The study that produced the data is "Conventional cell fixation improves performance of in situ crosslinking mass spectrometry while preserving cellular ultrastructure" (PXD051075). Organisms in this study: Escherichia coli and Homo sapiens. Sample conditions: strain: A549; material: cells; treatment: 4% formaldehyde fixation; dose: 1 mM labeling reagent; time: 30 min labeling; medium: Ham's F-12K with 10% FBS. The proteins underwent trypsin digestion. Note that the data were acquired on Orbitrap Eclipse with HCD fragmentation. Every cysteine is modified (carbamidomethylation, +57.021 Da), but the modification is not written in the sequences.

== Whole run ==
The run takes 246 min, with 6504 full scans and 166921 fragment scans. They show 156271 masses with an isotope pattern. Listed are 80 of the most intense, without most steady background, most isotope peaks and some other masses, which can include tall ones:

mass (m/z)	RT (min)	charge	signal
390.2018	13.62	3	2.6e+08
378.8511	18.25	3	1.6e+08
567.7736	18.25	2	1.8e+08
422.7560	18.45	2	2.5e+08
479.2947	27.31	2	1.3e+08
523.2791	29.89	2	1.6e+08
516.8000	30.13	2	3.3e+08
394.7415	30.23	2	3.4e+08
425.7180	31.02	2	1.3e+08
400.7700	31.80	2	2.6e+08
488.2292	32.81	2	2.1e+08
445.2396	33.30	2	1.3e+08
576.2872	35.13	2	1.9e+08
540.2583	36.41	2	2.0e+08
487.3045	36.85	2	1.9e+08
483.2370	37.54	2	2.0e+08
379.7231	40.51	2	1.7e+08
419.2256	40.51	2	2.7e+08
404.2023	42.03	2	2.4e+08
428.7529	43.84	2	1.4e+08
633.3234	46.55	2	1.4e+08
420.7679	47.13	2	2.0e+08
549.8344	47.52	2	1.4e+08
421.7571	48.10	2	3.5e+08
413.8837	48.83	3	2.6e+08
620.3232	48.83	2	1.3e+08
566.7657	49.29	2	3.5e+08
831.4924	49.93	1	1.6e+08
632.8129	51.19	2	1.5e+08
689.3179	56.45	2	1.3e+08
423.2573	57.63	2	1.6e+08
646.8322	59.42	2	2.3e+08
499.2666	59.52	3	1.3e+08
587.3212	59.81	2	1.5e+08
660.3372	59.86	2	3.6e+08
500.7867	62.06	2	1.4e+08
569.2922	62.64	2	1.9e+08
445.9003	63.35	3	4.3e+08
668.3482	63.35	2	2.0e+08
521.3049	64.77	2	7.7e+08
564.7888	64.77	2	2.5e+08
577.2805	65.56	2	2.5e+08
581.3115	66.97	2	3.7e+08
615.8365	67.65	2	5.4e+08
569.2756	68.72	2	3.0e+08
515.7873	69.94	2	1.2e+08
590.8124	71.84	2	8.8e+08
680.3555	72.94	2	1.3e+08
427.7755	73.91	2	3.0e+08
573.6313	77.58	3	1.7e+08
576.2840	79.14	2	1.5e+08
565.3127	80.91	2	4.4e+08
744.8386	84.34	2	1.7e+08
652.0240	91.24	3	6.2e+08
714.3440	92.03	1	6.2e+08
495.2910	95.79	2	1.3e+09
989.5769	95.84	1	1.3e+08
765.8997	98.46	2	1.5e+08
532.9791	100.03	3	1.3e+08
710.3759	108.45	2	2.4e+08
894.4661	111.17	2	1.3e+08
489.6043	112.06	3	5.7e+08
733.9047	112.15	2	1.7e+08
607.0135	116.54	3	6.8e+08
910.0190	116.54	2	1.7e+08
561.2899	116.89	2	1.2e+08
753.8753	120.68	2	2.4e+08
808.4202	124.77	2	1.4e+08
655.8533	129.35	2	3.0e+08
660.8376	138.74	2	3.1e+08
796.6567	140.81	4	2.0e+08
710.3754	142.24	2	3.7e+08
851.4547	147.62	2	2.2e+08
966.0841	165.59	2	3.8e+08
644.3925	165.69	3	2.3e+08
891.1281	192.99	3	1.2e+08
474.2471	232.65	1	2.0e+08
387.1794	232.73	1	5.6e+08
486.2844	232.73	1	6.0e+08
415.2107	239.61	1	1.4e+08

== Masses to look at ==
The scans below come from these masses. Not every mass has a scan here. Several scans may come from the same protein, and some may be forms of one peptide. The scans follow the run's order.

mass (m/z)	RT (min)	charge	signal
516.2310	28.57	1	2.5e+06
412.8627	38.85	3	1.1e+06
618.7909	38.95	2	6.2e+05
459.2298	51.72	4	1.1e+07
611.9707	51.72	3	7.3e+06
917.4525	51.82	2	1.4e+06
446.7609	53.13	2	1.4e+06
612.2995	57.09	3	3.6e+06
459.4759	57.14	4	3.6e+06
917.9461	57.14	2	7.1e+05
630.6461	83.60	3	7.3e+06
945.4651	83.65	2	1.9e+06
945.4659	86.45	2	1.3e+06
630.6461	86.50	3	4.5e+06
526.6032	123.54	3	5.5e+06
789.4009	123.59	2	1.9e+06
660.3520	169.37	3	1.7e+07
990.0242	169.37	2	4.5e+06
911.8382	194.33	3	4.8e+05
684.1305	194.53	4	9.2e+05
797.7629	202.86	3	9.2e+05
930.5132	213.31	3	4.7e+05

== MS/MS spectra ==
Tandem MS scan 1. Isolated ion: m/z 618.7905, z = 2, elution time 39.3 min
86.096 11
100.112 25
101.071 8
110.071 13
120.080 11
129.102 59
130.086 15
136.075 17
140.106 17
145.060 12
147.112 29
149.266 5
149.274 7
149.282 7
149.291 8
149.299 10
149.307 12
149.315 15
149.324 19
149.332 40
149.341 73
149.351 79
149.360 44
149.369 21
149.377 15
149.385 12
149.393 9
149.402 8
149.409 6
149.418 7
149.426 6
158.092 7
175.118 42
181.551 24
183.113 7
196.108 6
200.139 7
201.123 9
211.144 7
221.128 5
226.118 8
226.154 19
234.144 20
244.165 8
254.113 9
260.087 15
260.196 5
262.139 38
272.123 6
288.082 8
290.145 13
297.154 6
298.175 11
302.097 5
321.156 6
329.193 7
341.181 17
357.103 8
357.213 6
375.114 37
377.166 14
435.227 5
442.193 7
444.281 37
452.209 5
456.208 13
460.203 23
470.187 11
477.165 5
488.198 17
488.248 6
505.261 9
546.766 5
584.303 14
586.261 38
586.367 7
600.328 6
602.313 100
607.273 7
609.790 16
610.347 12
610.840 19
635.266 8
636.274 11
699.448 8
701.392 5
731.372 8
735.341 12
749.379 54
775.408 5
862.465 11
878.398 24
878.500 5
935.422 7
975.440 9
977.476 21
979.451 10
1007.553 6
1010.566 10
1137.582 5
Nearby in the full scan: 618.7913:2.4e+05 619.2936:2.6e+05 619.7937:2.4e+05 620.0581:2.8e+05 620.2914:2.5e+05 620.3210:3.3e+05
Annotation: 147.112 = y1 +K | 262.139 = y2 +D | 377.166 = y3 +D | 505.261 = y4 +K | 602.313 = y5 +P | 749.379 = y6 +F | 862.465 = y7 +L | 546.766 = y9++ +DD | 145.060 = b2 +SG | 260.087 = b3 +D | 375.114 = b4 +D | 488.198 = b5 +L | 635.266 = b6 +F | 975.440 = b9 +PKD | 129.102 = y1-H2O | 130.086 = y1-NH3 | 584.303 = y5-H2O | 731.372 = y6-H2O | 357.103 = b4-H2O | 470.187 = b5-H2O | 460.203 = a5 | 607.273 = a6 | 609.790 = precursor-H2O++ | 288.082 = internal GDD | 341.181 = internal PKD | 456.208 = internal PKDD | 488.248 = internal FPKD | 86.096 = Imm-L/I | 120.080 = Imm-F
Proposed peptides: {"SGDDLFPKDDK": "confident, 99%"}

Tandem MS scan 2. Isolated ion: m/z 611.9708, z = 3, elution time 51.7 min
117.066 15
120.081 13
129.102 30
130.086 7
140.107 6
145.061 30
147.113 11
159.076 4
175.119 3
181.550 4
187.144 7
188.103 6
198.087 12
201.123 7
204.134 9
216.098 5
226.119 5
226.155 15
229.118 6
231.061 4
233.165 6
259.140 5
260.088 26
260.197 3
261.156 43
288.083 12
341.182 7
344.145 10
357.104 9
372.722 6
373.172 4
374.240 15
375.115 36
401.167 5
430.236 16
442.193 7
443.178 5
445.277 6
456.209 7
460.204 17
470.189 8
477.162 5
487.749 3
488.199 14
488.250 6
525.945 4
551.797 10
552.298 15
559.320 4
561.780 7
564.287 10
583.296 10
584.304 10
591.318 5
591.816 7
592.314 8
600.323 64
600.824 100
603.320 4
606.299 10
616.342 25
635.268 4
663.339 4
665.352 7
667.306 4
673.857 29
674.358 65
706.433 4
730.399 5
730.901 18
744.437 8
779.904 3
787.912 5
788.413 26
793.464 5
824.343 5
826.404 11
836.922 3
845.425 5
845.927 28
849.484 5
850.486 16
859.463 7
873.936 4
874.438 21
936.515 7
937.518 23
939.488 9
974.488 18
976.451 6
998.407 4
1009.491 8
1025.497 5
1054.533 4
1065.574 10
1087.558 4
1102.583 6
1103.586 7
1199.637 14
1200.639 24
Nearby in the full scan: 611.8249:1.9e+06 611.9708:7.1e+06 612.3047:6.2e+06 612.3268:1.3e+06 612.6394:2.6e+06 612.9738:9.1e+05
Compared with scan 1, the neutral mass is about 597.32 Da heavier. Recurring here: scan 1's b2, b3, b4, b5, b6 and y1. Moved by the same mass, divided by the ion's charge: that scan's y2 to 859.463 (y9 here), y3 to 974.488 (y10 here), y4 to 1102.583 (y11 here), y5 to 1199.637 (y12 here), y9++ to 845.425 (y16++ here).
Annotation: 147.113 = y1 +K | 204.134 = y2 +G | 261.156 = y3 +G | 374.240 = y4 +I | 445.277 = y5 +A | 559.320 = y6 +N | 616.342 = y7 +G | 744.437 = y8 +K | 372.722 = y8++ | 859.463 = y9 +D | 430.236 = y9++ | 974.488 = y10 +D | 487.749 = y10++ | 1102.583 = y11 +K | 551.797 = y11++ | 1199.637 = y12 +P | 600.323 = y12++ | 673.857 = y13++ +F | 730.399 = y14++ +L | 787.912 = y15++ +D | 845.425 = y16++ +D | 873.936 = y17++ +G | 145.061 = b2 +SG | 260.088 = b3 +D | 375.115 = b4 +D | 488.199 = b5 +L | 635.268 = b6 +F | 129.102 = y1-H2O | 130.086 = y1-NH3 | 591.318 = y12-H2O++ | 357.104 = b4-H2O | 470.189 = b5-H2O | 117.066 = a2 | 460.204 = a5 | 606.299 = precursor-NH3+++ | 201.123 = internal DL-CO | 226.155 = internal PK | 229.118 = internal DL | 231.061 = internal DD | 288.083 = internal GDD | 341.182 = internal PKD | 344.145 = internal DDL | 401.167 = internal GDDL | 456.209 = internal PKDD | 488.250 = internal FPKD | 584.304 = internal PKDDK | 120.081 = Imm-F | 591.816 = y12-H2O++ 13C | 592.314 = y12-H2O++ 13C2 | 1103.586 = y11 13C
Proposed peptides: {"SGDDLFPKDDKGNAIGGK": "confident, 99%"}

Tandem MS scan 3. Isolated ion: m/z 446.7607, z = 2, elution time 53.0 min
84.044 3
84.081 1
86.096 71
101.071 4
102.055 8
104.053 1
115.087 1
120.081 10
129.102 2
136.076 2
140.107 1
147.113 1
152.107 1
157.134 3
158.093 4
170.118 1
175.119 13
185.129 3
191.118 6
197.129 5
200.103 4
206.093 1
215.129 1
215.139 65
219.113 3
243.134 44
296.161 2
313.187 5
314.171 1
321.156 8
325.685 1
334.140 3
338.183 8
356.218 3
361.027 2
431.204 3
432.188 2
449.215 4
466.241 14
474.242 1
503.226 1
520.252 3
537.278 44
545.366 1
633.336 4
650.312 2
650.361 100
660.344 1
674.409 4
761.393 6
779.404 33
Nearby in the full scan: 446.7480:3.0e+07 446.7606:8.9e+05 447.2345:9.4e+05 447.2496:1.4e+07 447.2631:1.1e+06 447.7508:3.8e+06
Annotation: 147.113 = y1 +K | 545.366 = y4 +K[Propionyl]TL | 674.409 = y5 +E | 219.113 = b2 +AF | 129.102 = y1-H2O | 191.118 = a2 | 84.044 = Imm-E-H2O | 84.081 = Imm-K-NH3 | 86.096 = Imm-L/I | 102.055 = Imm-E | 120.081 = Imm-F
Proposed peptides: {"AFEK[Propionyl]TLK": "unlikely, 35%", "AFEKTLK[Propionyl]": "unlikely, 5%", "something unlisted": "possible, 60%"}

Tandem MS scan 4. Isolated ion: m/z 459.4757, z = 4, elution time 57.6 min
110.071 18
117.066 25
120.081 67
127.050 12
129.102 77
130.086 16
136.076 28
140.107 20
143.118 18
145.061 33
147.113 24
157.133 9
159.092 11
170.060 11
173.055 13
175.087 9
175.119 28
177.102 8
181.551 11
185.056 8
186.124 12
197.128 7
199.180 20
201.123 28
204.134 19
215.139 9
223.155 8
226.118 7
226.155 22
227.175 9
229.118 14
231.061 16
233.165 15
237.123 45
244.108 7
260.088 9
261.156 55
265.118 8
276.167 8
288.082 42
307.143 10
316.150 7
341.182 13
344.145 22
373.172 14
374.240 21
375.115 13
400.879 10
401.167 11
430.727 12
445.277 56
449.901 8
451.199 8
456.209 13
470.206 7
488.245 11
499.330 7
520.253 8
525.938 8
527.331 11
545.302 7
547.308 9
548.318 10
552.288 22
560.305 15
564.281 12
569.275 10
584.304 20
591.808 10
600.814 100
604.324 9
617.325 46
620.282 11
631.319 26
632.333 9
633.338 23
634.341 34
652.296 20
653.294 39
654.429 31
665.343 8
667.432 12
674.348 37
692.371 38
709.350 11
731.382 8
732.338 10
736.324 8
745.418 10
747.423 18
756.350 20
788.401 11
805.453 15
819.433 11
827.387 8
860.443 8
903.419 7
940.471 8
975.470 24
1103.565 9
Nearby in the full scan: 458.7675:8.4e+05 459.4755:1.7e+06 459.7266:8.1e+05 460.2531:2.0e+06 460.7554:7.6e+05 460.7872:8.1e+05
Relative to scan 2, the neutral mass is about 0.98 Da heavier. Shared peaks include that scan's b2, b3, b4, y1, y2, y3, y4 and y5. Shifted by that mass, divided by the ion's charge: that scan's y6 to 560.305, y7 to 617.325, y8 to 745.418, y9 to 860.443, y9++ to 430.727.
Annotation: 147.113 = y1 +K | 204.134 = y2 +G | 261.156 = y3 +G | 374.240 = y4 +I | 445.277 = y5 +A | 560.305 = y6 +N[Deamidated] | 617.325 = y7 +G | 745.418 = y8 +K | 860.443 = y9 +D | 430.727 = y9++ | 975.470 = y10 +D | 488.245 = y10++ | 1103.565 = y11 +K | 552.288 = y11++ | 600.814 = y12++ +P | 400.879 = y12+++ | 674.348 = y13++ +F | 449.901 = y13+++ | 788.401 = y15++ +DL | 525.938 = y15+++ | 564.281 = y16+++ +D | 145.061 = b2 +SG | 260.088 = b3 +D | 375.115 = b4 +D | 129.102 = y1-H2O | 130.086 = y1-NH3 | 186.124 = y2-H2O | 591.808 = y12-H2O++ | 665.343 = y13-H2O++ | 127.050 = b2-H2O | 117.066 = a2 | 288.082 = internal GDD | 341.182 = internal PKD | 344.145 = internal DDL | 401.167 = internal GDDL | 456.209 = internal PKDD | 584.304 = internal PKDDK | 120.081 = Imm-F
Proposed peptides: {"SGDDLFPKDDKGN[Deamidated]AIGGK": "confident, 99%"}

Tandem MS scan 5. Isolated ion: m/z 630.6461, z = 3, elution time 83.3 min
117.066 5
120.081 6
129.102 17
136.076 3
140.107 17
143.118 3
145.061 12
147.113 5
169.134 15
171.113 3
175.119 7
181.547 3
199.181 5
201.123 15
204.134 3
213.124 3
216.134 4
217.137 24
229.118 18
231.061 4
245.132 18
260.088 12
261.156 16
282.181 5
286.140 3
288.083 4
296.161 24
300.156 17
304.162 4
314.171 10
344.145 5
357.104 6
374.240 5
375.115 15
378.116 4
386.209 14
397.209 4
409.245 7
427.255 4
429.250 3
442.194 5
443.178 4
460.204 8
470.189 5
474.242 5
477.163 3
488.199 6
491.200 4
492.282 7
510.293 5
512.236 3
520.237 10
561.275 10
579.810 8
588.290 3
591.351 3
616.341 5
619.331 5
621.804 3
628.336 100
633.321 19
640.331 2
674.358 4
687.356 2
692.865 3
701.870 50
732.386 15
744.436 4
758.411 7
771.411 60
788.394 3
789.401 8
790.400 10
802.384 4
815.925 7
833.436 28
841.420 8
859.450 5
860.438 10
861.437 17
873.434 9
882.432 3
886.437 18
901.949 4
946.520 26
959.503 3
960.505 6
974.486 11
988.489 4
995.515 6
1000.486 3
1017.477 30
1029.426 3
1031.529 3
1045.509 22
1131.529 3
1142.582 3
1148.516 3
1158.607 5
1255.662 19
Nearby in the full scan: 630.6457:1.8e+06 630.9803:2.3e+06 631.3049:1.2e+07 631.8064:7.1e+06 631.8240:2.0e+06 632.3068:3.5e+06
Compared with scan 2, this peptide measures about 56.03 Da heavier. The peaks in common include that scan's b5, y1, y2, y3, y4, y7, y8 and y10. Shifted by that mass, divided by the ion's charge: that scan's y11 to 1158.607, y11++ to 579.810, y12 to 1255.662, y12++ to 628.336, y13++ to 701.870.
Annotation: 147.113 = y1 +K | 204.134 = y2 +G | 261.156 = y3 +G | 374.240 = y4 +I | 616.341 = y7 +GNA | 744.436 = y8 +K | 974.486 = y10 +DD | 1158.607 = y11 +K[Propionyl] | 579.810 = y11++ | 1255.662 = y12 +P | 628.336 = y12++ | 701.870 = y13++ +F | 758.411 = y14++ +L | 815.925 = y15++ +D | 873.434 = y16++ +D | 901.949 = y17++ +G | 145.061 = b2 +SG | 260.088 = b3 +D | 375.115 = b4 +D | 488.199 = b5 +L | 129.102 = y1-H2O | 619.331 = y12-H2O++ | 692.865 = y13-H2O++ | 357.104 = b4-H2O | 470.189 = b5-H2O | 117.066 = a2 | 460.204 = a5 | 288.083 = internal GDD | 344.145 = internal DDL | 397.209 = internal PK[Propionyl]D | 429.250 = internal FPK[Propionyl] | 512.236 = internal PK[Propionyl]DD | 640.331 = internal PK[Propionyl]DDK | 120.081 = Imm-F
Proposed peptides: {"SGDDLFPK[Propionyl]DDKGNAIGGK": "probable, 90%"}

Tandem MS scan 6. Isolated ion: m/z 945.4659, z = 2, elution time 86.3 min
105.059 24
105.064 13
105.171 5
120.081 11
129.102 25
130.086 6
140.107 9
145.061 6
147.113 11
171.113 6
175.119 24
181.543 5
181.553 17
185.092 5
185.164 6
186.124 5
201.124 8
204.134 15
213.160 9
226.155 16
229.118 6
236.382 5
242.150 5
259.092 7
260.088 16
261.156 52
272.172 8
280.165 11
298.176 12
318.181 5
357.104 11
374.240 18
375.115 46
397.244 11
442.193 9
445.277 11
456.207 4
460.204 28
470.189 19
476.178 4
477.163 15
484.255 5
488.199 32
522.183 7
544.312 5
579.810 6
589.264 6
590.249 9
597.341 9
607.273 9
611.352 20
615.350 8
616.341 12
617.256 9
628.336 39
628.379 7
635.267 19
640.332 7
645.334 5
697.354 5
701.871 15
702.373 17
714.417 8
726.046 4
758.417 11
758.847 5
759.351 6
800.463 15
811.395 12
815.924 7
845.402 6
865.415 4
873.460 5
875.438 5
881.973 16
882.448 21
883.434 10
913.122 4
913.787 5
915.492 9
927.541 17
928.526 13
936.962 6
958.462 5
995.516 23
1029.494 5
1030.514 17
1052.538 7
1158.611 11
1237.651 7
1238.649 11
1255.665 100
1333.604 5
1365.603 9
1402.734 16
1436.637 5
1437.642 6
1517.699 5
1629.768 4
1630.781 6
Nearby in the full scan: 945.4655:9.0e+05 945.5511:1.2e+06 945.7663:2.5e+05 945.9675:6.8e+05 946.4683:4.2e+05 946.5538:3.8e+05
Same neutral mass as scan 5, in a different charge state, but 3 min later. A modification may sit on another residue here, which would move the fragments between the two sites. The peaks in common include scan 5's y7, y11, y11++, y12, y12++, y13++, y14++ and y15++.
Annotation: 147.113 = y1 +K | 204.134 = y2 +G | 261.156 = y3 +G | 374.240 = y4 +I | 445.277 = y5 +A | 616.341 = y7 +GN | 800.463 = y8 +K[Propionyl] | 915.492 = y9 +D | 1030.514 = y10 +D | 1158.611 = y11 +K | 579.810 = y11++ | 1255.665 = y12 +P | 628.336 = y12++ | 1402.734 = y13 +F | 701.871 = y13++ | 758.417 = y14++ +L | 815.924 = y15++ +D | 145.061 = b2 +SG | 260.088 = b3 +D | 375.115 = b4 +D | 488.199 = b5 +L | 635.267 = b6 +F | 758.847 = b14++ | 1629.768 = b15 +I | 129.102 = y1-H2O | 130.086 = y1-NH3 | 186.124 = y2-H2O | 1237.651 = y12-H2O | 1238.649 = y12-NH3 | 357.104 = b4-H2O | 470.189 = b5-H2O | 617.256 = b6-H2O | 460.204 = a5 | 607.273 = a6 | 171.113 = internal IG | 201.124 = internal DL-CO | 226.155 = internal PK | 229.118 = internal DL | 242.150 = internal K[Propionyl]G | 456.207 = internal PKDD | 640.332 = internal PKDDK[Propionyl] | 697.354 = internal PKDDK[Propionyl]G | 120.081 = Imm-F | 702.373 = y13++ 13C | 759.351 = b14++ 13C | 1630.781 = b15 13C
Proposed peptides: {"SGDDLFPKDDK[Propionyl]GNAIGGK": "probable, 90%"}

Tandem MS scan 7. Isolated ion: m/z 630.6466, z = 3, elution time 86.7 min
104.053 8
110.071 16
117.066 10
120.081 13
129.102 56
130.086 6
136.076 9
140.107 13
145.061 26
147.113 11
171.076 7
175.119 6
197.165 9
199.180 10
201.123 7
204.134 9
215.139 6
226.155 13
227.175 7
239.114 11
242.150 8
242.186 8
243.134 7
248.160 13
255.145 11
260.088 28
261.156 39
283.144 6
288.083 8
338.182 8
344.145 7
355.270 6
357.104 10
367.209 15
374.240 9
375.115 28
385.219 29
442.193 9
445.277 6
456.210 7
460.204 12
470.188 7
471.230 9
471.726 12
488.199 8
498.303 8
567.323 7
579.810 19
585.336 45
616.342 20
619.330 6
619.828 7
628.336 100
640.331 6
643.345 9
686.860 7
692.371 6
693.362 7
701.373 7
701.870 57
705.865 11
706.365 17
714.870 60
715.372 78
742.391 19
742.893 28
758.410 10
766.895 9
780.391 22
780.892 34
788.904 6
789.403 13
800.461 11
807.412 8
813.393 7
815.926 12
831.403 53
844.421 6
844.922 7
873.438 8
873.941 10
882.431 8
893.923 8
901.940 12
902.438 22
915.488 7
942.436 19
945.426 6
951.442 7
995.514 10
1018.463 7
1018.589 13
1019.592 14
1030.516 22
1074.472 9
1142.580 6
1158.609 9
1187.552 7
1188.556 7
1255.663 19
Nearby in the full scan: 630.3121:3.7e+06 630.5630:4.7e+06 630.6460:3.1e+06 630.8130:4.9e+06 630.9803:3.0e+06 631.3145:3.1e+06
Same neutral mass as scan 6, in a different charge state and at about the same time. Shared peaks include scan 6's y10, y11, y11++, y12, y12++, y13++, y14++ and y15++.
Annotation: 147.113 = y1 +K | 204.134 = y2 +G | 261.156 = y3 +G | 374.240 = y4 +I | 445.277 = y5 +A | 616.342 = y7 +GN | 800.461 = y8 +K[Propionyl] | 915.488 = y9 +D | 1030.516 = y10 +D | 1158.609 = y11 +K | 579.810 = y11++ | 1255.663 = y12 +P | 628.336 = y12++ | 701.870 = y13++ +F | 758.410 = y14++ +L | 815.926 = y15++ +D | 873.438 = y16++ +D | 145.061 = b2 +SG | 260.088 = b3 +D | 375.115 = b4 +D | 488.199 = b5 +L | 129.102 = y1-H2O | 130.086 = y1-NH3 | 619.330 = y12-H2O++ | 619.828 = y12-NH3++ | 693.362 = y13-NH3++ | 807.412 = y15-NH3++ | 357.104 = b4-H2O | 470.188 = b5-H2O | 117.066 = a2 | 460.204 = a5 | 242.150 = internal AIG | 288.083 = internal GDD | 344.145 = internal DDL | 456.210 = internal PKDD | 640.331 = internal PKDDK[Propionyl] | 120.081 = Imm-F | 873.941 = y16++ 13C
Proposed peptides: {"SGDDLFPKDDK[Propionyl]GNAIGGK": "probable, 90%"}

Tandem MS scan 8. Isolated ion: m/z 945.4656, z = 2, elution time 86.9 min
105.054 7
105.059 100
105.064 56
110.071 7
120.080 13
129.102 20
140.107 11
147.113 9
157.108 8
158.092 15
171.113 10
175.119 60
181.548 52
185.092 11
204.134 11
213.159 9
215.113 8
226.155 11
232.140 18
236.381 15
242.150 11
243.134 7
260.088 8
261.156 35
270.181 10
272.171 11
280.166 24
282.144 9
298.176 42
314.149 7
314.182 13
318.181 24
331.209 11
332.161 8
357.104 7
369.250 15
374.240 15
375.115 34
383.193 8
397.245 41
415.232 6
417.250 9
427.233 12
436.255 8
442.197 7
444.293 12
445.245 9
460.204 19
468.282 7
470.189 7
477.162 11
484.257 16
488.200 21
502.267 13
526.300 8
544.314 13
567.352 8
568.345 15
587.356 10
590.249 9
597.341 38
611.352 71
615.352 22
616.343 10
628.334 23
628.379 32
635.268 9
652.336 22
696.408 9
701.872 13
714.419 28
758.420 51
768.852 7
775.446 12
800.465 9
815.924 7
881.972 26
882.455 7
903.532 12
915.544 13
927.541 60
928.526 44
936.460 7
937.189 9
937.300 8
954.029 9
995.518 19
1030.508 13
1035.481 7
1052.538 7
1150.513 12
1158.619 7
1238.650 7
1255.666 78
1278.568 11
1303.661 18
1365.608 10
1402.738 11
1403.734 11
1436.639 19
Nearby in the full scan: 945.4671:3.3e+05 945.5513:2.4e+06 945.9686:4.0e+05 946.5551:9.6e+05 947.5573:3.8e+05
The same neutral mass as scan 5, at another charge, but 4 min later. A modification may sit on another residue here, which would move the fragments between the two sites. Recurring here: that scan's y4, y7, y11, y12, y12++, y13++, y14++ and y15++.
Annotation: 147.113 = y1 +K | 204.134 = y2 +G | 261.156 = y3 +G | 374.240 = y4 +I | 616.343 = y7 +GNA | 800.465 = y8 +K[Propionyl] | 1030.508 = y10 +DD | 1158.619 = y11 +K | 1255.666 = y12 +P | 628.334 = y12++ | 1402.738 = y13 +F | 701.872 = y13++ | 758.420 = y14++ +L | 815.924 = y15++ +D | 260.088 = b3 +SGD | 375.115 = b4 +D | 488.200 = b5 +L | 635.268 = b6 +F | 129.102 = y1-H2O | 1238.650 = y12-NH3 | 357.104 = b4-H2O | 470.189 = b5-H2O | 460.204 = a5 | 936.460 = precursor-H2O++ | 242.150 = internal AIG | 427.233 = internal K[Propionyl]GNA | 120.080 = Imm-F | 1403.734 = y13 13C
Proposed peptides: {"SGDDLFPKDDK[Propionyl]GNAIGGK": "probable, 85%", "something unlisted": "unlikely, 15%"}

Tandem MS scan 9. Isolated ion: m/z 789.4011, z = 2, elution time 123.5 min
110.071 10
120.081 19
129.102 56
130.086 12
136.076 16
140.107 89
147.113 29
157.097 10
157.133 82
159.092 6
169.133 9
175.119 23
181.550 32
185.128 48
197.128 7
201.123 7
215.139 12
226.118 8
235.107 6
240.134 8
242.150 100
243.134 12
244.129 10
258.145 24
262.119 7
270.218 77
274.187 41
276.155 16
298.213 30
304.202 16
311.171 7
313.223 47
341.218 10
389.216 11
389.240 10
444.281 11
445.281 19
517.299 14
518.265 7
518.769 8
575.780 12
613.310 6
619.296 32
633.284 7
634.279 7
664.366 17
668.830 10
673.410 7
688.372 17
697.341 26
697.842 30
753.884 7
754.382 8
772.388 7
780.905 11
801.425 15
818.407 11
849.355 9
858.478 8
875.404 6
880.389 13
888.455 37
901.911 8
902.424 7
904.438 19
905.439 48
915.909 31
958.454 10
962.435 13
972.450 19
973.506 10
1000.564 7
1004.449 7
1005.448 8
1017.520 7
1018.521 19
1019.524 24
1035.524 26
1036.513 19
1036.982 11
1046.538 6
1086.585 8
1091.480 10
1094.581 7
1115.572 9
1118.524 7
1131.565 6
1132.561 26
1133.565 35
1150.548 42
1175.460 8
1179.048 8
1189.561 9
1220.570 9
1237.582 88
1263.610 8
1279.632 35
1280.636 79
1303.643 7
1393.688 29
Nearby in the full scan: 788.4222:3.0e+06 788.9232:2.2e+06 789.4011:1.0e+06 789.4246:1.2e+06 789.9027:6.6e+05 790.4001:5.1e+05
Annotation: 147.113 = y1 +K | 276.155 = y2 +E | 389.240 = y3 +I | 517.299 = y4 +Q | 664.366 = y5 +F | 801.425 = y6 +H | 888.455 = y7 +S | 1035.524 = y8 +F | 518.265 = y8++ | 1150.548 = y9 +N[Deamidated] | 575.780 = y9++ | 1237.582 = y10 +S | 619.296 = y10++ | 668.830 = y11++ +V | 697.341 = y12++ +G | 753.884 = y13++ +L | 185.128 = b2 +AL | 242.150 = b3 +G | 341.218 = b4 +V | 1189.561 = b11 | 129.102 = y1-H2O | 130.086 = y1-NH3 | 258.145 = y2-H2O | 1017.520 = y8-H2O | 157.133 = a2 | 313.223 = a4 | 226.118 = internal GVS-H2O | 244.129 = internal GVS | 389.216 = internal FQI | 110.071 = Imm-H | 120.081 = Imm-F | 518.769 = y8++ 13C | 697.842 = y12++ 13C | 754.382 = y13++ 13C
Proposed peptides: {"ALGVSN[Deamidated]FSHFQIEK": "confident, 99%"}

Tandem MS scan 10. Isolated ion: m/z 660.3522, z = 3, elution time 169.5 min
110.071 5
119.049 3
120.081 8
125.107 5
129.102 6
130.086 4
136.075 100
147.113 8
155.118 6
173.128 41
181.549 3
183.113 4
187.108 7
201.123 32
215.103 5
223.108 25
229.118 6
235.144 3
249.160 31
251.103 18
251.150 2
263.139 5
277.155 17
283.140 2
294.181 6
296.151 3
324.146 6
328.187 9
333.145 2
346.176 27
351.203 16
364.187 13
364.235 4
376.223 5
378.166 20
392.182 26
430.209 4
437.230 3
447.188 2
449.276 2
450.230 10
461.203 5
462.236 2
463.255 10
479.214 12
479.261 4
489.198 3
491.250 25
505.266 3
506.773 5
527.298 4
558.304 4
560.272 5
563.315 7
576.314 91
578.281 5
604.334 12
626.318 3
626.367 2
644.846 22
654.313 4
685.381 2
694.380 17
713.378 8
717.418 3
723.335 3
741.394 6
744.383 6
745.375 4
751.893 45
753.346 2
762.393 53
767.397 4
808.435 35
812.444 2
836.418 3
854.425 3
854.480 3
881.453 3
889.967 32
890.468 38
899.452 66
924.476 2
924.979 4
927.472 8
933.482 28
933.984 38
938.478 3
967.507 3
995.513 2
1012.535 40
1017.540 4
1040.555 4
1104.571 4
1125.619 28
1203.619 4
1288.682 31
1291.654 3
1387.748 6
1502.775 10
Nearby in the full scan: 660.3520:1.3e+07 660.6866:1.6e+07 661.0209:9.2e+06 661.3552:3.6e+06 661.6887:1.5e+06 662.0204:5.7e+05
Annotation: 147.113 = y1 +K | 294.181 = y2 +F | 351.203 = y3 +G | 479.261 = y4 +Q | 576.314 = y5 +P | 762.393 = y6 +W | 899.452 = y7 +H | 450.230 = y7++ | 1012.535 = y8 +I | 506.773 = y8++ | 1125.619 = y9 +L | 563.315 = y9++ | 1288.682 = y10 +Y | 644.846 = y10++ | 1387.748 = y11 +V | 694.380 = y11++ | 1502.775 = y12 +D | 751.893 = y12++ | 808.435 = y13++ +L | 889.967 = y14++ +Y | 933.482 = y15++ +S | 201.123 = b2 +LS | 364.187 = b3 +Y | 854.425 = b7 | 967.507 = b8 +L | 129.102 = y1-H2O | 130.086 = y1-NH3 | 277.155 = y2-NH3 | 462.236 = y4-NH3 | 995.513 = y8-NH3 | 881.453 = y14-NH3++ | 924.476 = y15-H2O++ | 183.113 = b2-H2O | 346.176 = b3-H2O | 836.418 = b7-H2O | 173.128 = a2 | 187.108 = internal DV-CO | 215.103 = internal DV | 223.108 = internal SY-CO | 229.118 = internal LD | 235.144 = internal VY-CO | 251.103 = internal SY | 251.150 = internal IH | 263.139 = internal VY | 283.140 = internal PQG | 296.151 = internal HW-CO | 324.146 = internal HW | 328.187 = internal LDV | 364.235 = internal LIH | 376.223 = internal VYL | 378.166 = internal DVY | 392.182 = internal YLD | 430.209 = internal PQGF | 437.230 = internal IHW | 479.214 = internal SYLD | 491.250 = internal YLDV | 527.298 = internal YLIH | 110.071 = Imm-H | 120.081 = Imm-F | 136.075 = Imm-Y | 890.468 = y14++ 13C | 924.979 = y15-H2O++ 13C | 933.984 = y15++ 13C
Proposed peptides: {"LSYLDVYLIHWPQGFK": "confident, 99%"}

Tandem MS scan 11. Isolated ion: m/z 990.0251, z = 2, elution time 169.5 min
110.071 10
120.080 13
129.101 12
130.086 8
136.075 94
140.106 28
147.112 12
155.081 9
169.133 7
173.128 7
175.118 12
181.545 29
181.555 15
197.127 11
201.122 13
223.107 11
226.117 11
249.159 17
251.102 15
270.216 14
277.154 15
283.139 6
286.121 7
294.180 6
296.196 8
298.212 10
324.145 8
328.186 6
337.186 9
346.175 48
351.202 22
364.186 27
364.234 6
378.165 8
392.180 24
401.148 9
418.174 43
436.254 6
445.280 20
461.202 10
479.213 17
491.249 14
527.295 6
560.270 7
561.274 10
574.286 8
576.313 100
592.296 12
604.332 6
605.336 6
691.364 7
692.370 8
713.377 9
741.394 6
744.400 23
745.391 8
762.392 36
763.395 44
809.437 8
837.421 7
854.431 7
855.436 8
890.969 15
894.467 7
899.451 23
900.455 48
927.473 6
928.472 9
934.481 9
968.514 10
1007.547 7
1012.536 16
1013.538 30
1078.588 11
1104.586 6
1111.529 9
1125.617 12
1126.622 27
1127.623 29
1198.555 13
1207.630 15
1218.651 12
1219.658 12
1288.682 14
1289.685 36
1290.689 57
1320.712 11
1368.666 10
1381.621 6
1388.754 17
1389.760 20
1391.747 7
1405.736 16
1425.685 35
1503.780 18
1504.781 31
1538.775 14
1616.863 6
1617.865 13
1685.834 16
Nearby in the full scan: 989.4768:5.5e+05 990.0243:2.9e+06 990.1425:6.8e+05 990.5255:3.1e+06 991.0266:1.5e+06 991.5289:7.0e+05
The same neutral mass as scan 10, at another charge and at about the same time. Recurring here: that scan's y2, y3, y5, y6, y7, y8, y9 and y10.
Annotation: 147.112 = y1 +K | 294.180 = y2 +F | 351.202 = y3 +G | 576.313 = y5 +PQ | 762.392 = y6 +W | 899.451 = y7 +H | 1012.536 = y8 +I | 1125.617 = y9 +L | 1288.682 = y10 +Y | 201.122 = b2 +LS | 364.186 = b3 +Y | 592.296 = b5 +LD | 691.364 = b6 +V | 854.431 = b7 +Y | 129.101 = y1-H2O | 130.086 = y1-NH3 | 277.154 = y2-NH3 | 346.175 = b3-H2O | 574.286 = b5-H2O | 173.128 = a2 | 283.139 = internal PQG | 328.186 = internal LDV | 364.234 = internal LIH | 378.165 = internal DVY | 392.180 = internal YLD | 479.213 = internal SYLD | 491.249 = internal YLDV | 527.295 = internal YLIH | 110.071 = Imm-H | 120.080 = Imm-F | 136.075 = Imm-Y
Proposed peptides: {"LSYLDVYLIHWPQGFK": "confident, 98%"}

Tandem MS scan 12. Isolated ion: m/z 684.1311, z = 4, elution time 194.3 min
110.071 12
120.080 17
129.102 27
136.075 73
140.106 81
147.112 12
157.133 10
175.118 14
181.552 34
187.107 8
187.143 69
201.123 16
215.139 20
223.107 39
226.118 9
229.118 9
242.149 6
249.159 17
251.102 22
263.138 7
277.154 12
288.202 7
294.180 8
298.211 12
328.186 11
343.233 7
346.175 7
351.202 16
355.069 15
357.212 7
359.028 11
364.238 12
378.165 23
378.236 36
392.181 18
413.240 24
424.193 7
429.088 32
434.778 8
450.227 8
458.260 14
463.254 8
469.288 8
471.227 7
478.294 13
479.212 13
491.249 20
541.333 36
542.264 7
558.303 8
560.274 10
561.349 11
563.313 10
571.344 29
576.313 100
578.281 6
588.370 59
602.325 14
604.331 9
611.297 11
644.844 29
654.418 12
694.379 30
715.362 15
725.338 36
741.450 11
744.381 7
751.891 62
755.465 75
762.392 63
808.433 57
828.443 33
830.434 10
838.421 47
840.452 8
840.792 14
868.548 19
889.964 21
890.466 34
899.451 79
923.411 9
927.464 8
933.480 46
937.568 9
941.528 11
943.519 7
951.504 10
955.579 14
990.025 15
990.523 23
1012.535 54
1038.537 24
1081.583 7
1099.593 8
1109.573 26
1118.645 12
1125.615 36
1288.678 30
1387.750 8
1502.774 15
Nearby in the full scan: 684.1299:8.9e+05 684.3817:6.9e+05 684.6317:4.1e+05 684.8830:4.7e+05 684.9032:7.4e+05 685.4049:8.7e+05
Compared with scan 11, this peptide measures about 754.46 Da heavier. The peaks in common include that scan's y2, y3, y5, y6, y7, y8, y9 and y10. Shifted by that mass: scan 11's b2 to 955.579 (b8 here), b3 to 1118.645 (b9 here).
Annotation: 147.112 = y1 +K | 294.180 = y2 +F | 351.202 = y3 +G | 576.313 = y5 +PQ | 762.392 = y6 +W | 899.451 = y7 +H | 450.227 = y7++ | 1012.535 = y8 +I | 1125.615 = y9 +L | 563.313 = y9++ | 1288.678 = y10 +Y | 644.844 = y10++ | 1387.750 = y11 +V | 694.379 = y11++ | 463.254 = y11+++ | 1502.774 = y12 +D | 751.891 = y12++ | 808.433 = y13++ +L | 889.964 = y14++ +Y | 933.480 = y15++ +S | 990.025 = y16++ +L | 840.452 = y20+++ | 215.139 = b2 +TL | 343.233 = b3 +K | 458.260 = b4 +D | 571.344 = b5 +L | 755.465 = b6 +K[Propionyl] | 378.236 = b6++ | 868.548 = b7 +L | 434.778 = b7++ | 955.579 = b8 +S | 478.294 = b8++ | 1118.645 = b9 +Y | 129.102 = y1-H2O | 277.154 = y2-NH3 | 937.568 = b8-H2O | 469.288 = b8-H2O++ | 187.143 = a2 | 201.123 = internal LS | 223.107 = internal SY-CO | 226.118 = internal PQ | 229.118 = internal DL | 251.102 = internal SY | 263.138 = internal VY | 298.211 = internal LK[Propionyl] | 328.186 = internal LDV | 357.212 = internal LKD | 378.165 = internal DVY | 392.181 = internal YLD | 413.240 = internal DLK[Propionyl] | 479.212 = internal SYLD | 491.249 = internal YLDV | 541.333 = internal KDLK[Propionyl] | 110.071 = Imm-H | 120.080 = Imm-F | 136.075 = Imm-Y | 840.792 = y20+++ 13C | 890.466 = y14++ 13C | 990.523 = y16++ 13C
Proposed peptides: {"TLKDLK[Propionyl]LSYLDVYLIHWPQGFK": "probable, 90%"}

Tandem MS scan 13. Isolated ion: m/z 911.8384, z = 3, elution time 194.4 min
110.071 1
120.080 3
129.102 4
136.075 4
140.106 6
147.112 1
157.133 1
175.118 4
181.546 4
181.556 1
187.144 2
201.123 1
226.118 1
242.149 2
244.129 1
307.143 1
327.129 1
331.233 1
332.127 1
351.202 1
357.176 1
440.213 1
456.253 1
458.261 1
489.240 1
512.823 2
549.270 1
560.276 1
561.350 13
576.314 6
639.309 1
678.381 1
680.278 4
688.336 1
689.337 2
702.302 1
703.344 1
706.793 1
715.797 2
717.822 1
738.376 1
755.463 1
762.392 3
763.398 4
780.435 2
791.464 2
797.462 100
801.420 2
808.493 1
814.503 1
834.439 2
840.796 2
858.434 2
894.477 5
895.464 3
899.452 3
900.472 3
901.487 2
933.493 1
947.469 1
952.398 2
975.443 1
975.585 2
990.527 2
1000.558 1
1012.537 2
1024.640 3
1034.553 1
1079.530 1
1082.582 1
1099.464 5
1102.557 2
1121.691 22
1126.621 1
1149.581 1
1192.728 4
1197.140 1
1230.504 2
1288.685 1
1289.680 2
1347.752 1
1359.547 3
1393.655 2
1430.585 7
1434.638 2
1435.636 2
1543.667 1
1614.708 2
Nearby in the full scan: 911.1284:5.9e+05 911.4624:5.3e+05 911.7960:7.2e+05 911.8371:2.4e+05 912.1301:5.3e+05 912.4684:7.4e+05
Annotation: 147.112 = y1 +K | 351.202 = y3 +GF | 576.314 = y5 +PQ | 762.392 = y6 +W | 899.452 = y7 +H | 1012.537 = y8 +I | 1288.685 = y10 +YL | 458.261 = b4 | 755.463 = b6 +LK[Propionyl] | 129.102 = y1-H2O | 187.144 = a2 | 110.071 = Imm-H | 120.080 = Imm-F | 136.075 = Imm-Y | 1289.680 = y10 13C
Proposed peptides: {"TLKDLK[Propionyl]LSYLDVYLIHWPQGFK": "unlikely, 35%", "something unlisted": "likely, 65%"}

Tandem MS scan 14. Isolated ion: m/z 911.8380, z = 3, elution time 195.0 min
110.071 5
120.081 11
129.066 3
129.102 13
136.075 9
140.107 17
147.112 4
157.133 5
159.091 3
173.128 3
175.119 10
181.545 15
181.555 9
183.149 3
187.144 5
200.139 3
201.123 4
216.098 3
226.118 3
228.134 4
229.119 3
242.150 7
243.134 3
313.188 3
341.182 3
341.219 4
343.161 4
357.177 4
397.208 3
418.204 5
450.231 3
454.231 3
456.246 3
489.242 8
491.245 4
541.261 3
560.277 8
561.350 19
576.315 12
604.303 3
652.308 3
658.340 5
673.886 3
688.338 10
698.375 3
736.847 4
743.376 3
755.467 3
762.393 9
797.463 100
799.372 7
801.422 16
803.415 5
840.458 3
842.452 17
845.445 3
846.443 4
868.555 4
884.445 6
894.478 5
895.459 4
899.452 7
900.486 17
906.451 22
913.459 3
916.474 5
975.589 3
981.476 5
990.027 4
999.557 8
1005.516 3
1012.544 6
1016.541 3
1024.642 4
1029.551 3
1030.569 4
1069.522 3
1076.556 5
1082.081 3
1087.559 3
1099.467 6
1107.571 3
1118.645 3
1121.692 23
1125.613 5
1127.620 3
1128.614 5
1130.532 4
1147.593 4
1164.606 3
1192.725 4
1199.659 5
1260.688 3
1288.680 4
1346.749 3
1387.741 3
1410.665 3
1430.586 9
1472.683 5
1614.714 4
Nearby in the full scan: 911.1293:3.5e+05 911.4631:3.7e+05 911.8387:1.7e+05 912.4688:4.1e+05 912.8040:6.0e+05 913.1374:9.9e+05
The same neutral mass as scan 12, at another charge. Shared peaks include that scan's y7, y7++, y8, y9, y10, y11, y16++ and y20+++.
Annotation: 147.112 = y1 +K | 576.315 = y5 | 762.393 = y6 +W | 899.452 = y7 +H | 450.231 = y7++ | 1012.544 = y8 +I | 1125.613 = y9 +L | 1288.680 = y10 +Y | 1387.741 = y11 +V | 990.027 = y16++ | 1082.081 = y17++ +K[Propionyl] | 840.458 = y20+++ +KDL | 755.467 = b6 | 868.555 = b7 +L | 1118.645 = b9 +SY | 1346.749 = b11 +LD | 673.886 = b11++ | 129.102 = y1-H2O | 743.376 = y12-NH3++ | 187.144 = a2 | 110.071 = Imm-H | 120.081 = Imm-F | 136.075 = Imm-Y | 159.091 = Imm-W
Proposed peptides: {"TLKDLK[Propionyl]LSYLDVYLIHWPQGFK": "likely, 65%", "TLK[Propionyl]DLKLSYLDVYLIHWPQGFK": "unlikely, 10%", "something unlisted": "unlikely, 25%"}

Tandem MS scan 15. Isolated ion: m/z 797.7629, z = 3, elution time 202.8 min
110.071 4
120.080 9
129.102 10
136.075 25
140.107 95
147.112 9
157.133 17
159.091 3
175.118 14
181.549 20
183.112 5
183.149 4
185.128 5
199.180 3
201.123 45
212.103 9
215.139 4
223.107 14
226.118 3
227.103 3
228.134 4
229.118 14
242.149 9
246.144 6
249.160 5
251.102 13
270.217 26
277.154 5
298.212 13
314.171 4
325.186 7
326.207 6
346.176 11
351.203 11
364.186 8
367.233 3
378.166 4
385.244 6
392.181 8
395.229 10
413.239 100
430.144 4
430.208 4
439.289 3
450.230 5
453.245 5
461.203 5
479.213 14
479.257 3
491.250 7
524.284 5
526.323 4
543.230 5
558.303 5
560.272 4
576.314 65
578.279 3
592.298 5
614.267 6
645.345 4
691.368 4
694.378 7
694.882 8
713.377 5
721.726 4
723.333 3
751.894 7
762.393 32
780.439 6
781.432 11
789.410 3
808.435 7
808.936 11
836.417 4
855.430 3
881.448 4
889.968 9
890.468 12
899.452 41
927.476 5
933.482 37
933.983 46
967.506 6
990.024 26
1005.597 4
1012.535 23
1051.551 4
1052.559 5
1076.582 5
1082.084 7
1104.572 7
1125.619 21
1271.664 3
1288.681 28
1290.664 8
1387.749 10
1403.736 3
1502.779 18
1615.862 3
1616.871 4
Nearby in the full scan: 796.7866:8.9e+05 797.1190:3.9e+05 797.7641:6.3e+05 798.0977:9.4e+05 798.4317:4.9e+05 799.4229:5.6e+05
Relative to scan 12, the neutral mass is about 342.23 Da lighter. Shared peaks include scan 12's y11, y11++, y12, y12++, y13++, y14++, y15++ and y16++. Shifted by that mass: scan 12's b5 to 229.118 (b2 here), b6 to 413.239 (b3 here), b7 to 526.323 (b4 here).
Annotation: 147.112 = y1 +K | 351.203 = y3 +GF | 479.257 = y4 +Q | 576.314 = y5 +P | 762.393 = y6 +W | 899.452 = y7 +H | 450.230 = y7++ | 1012.535 = y8 +I | 1125.619 = y9 +L | 1288.681 = y10 +Y | 1387.749 = y11 +V | 694.378 = y11++ | 1502.779 = y12 +D | 751.894 = y12++ | 1615.862 = y13 +L | 808.435 = y13++ | 889.968 = y14++ +Y | 933.482 = y15++ +S | 990.024 = y16++ +L | 1082.084 = y17++ +K[Propionyl] | 721.726 = y17+++ | 229.118 = b2 +DL | 413.239 = b3 +K[Propionyl] | 526.323 = b4 +L | 129.102 = y1-H2O | 277.154 = y2-NH3 | 1271.664 = y10-NH3 | 881.448 = y14-NH3++ | 395.229 = b3-H2O | 201.123 = a2 | 385.244 = a3 | 223.107 = internal SY-CO | 226.118 = internal PQ | 251.102 = internal SY | 270.217 = internal LK[Propionyl]-CO | 298.212 = internal LK[Propionyl] | 346.176 = internal LSY-H2O | 364.186 = internal LSY | 378.166 = internal DVY | 392.181 = internal YLD | 430.208 = internal PQGF | 479.213 = internal SYLD | 491.250 = internal YLDV | 110.071 = Imm-H | 120.080 = Imm-F | 136.075 = Imm-Y | 159.091 = Imm-W | 694.882 = y11++ 13C | 808.936 = y13++ 13C | 890.468 = y14++ 13C | 933.983 = y15++ 13C | 1616.871 = y13 13C
Proposed peptides: {"DLK[Propionyl]LSYLDVYLIHWPQGFK": "probable, 90%"}

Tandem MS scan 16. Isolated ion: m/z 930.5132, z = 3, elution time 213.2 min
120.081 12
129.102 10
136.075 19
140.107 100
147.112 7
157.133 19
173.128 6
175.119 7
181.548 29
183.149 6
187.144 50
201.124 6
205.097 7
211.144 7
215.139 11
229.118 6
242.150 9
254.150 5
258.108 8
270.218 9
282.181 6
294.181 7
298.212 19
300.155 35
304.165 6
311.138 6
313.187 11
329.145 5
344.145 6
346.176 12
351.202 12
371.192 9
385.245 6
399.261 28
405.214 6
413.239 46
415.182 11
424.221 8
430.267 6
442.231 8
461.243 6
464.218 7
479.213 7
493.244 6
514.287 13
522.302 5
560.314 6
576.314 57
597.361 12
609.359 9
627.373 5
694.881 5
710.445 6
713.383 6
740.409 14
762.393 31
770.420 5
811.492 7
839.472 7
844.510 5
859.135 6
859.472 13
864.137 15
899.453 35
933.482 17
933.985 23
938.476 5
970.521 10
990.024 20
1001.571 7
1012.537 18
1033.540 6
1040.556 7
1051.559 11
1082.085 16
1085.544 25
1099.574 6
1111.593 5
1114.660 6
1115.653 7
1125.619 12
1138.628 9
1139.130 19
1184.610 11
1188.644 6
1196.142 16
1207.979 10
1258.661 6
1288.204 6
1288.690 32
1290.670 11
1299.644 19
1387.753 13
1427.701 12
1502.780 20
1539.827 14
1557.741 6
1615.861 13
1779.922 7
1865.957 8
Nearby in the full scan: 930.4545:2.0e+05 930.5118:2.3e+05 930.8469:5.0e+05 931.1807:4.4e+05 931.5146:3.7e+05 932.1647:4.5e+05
Relative to scan 12, this peptide measures about 56.02 Da heavier. Shared peaks include scan 12's y7, y8, y9, y10, y11, y12, y15++ and y16++. Shifted by that mass, divided by the ion's charge: that scan's b3 to 399.261, b4 to 514.287, b5 to 627.373, b6 to 811.492, y20+++ to 859.135.
Annotation: 147.112 = y1 +K | 294.181 = y2 +F | 351.202 = y3 +G | 576.314 = y5 +PQ | 762.393 = y6 +W | 899.453 = y7 +H | 1012.537 = y8 +I | 1125.619 = y9 +L | 1288.690 = y10 +Y | 1387.753 = y11 +V | 1502.780 = y12 +D | 1615.861 = y13 +L | 1865.957 = y15 +SY | 933.482 = y15++ | 990.024 = y16++ +L | 1082.085 = y17++ +K[Propionyl] | 1138.628 = y18++ +L | 1196.142 = y19++ +D | 1288.204 = y20++ +K[Propionyl] | 859.135 = y20+++ | 215.139 = b2 +TL | 399.261 = b3 +K[Propionyl] | 514.287 = b4 +D | 627.373 = b5 +L | 811.492 = b6 +K[Propionyl] | 129.102 = y1-H2O | 609.359 = b5-H2O | 187.144 = a2 | 385.245 = internal K[Propionyl]LS | 413.239 = internal LK[Propionyl]D | 479.213 = internal SYLD | 597.361 = internal K[Propionyl]DLK[Propionyl] | 120.081 = Imm-F | 136.075 = Imm-Y | 859.472 = y20+++ 13C | 933.985 = y15++ 13C | 1139.130 = y18++ 13C
Proposed peptides: {"TLK[Propionyl]DLK[Propionyl]LSYLDVYLIHWPQGFK": "probable, 90%"}

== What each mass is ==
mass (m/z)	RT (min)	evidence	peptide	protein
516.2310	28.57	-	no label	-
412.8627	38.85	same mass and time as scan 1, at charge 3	SGDDLFPKDDK	AKR1B10
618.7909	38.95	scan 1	SGDDLFPKDDK	AKR1B10
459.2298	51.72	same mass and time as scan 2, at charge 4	SGDDLFPKDDKGNAIGGK	AKR1B10
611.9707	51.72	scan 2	SGDDLFPKDDKGNAIGGK	AKR1B10
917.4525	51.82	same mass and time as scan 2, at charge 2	SGDDLFPKDDKGNAIGGK	AKR1B10
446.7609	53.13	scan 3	AFEK[Propionyl]TLK (only a guess)	AKR1B10 (or a close relative), if the peptide is right
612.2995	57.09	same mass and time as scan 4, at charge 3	SGDDLFPKDDKGN[Deamidated]AIGGK	AKR1B10
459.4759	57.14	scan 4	SGDDLFPKDDKGN[Deamidated]AIGGK	AKR1B10
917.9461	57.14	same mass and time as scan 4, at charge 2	SGDDLFPKDDKGN[Deamidated]AIGGK	AKR1B10
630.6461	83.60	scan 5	SGDDLFPK[Propionyl]DDKGNAIGGK	AKR1B10
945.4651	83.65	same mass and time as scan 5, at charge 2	SGDDLFPK[Propionyl]DDKGNAIGGK	AKR1B10
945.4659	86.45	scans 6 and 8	SGDDLFPKDDK[Propionyl]GNAIGGK	AKR1B10
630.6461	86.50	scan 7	SGDDLFPKDDK[Propionyl]GNAIGGK	AKR1B10
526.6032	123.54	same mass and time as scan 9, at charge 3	ALGVSN[Deamidated]FSHFQIEK	AKR1B10
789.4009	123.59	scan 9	ALGVSN[Deamidated]FSHFQIEK	AKR1B10
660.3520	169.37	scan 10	LSYLDVYLIHWPQGFK	AKR1B10 (or a close relative)
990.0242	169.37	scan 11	LSYLDVYLIHWPQGFK	AKR1B10 (or a close relative)
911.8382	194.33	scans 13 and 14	TLKDLK[Propionyl]LSYLDVYLIHWPQGFK (uncertain)	AKR1B10 (or a close relative), if the peptide is right
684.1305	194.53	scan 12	TLKDLK[Propionyl]LSYLDVYLIHWPQGFK	AKR1B10 (or a close relative)
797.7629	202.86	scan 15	DLK[Propionyl]LSYLDVYLIHWPQGFK	AKR1B10 (or a close relative)
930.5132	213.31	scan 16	TLK[Propionyl]DLK[Propionyl]LSYLDVYLIHWPQGFK	AKR1B10 (or a close relative)

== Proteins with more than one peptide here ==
- Scans 1, 2, 4, 5, 6, 7, 8, 9, 10, 11, 12, 15 and 16: 6 peptides of Aldo-keto reductase family 1 member B10 (AKR1B10, O60218). These scans cover residues 96-135 and 156-169 of its 316 residues. 3 of the peptides could also come from a close relative. Scans 3, 13 and 14 may belong here too.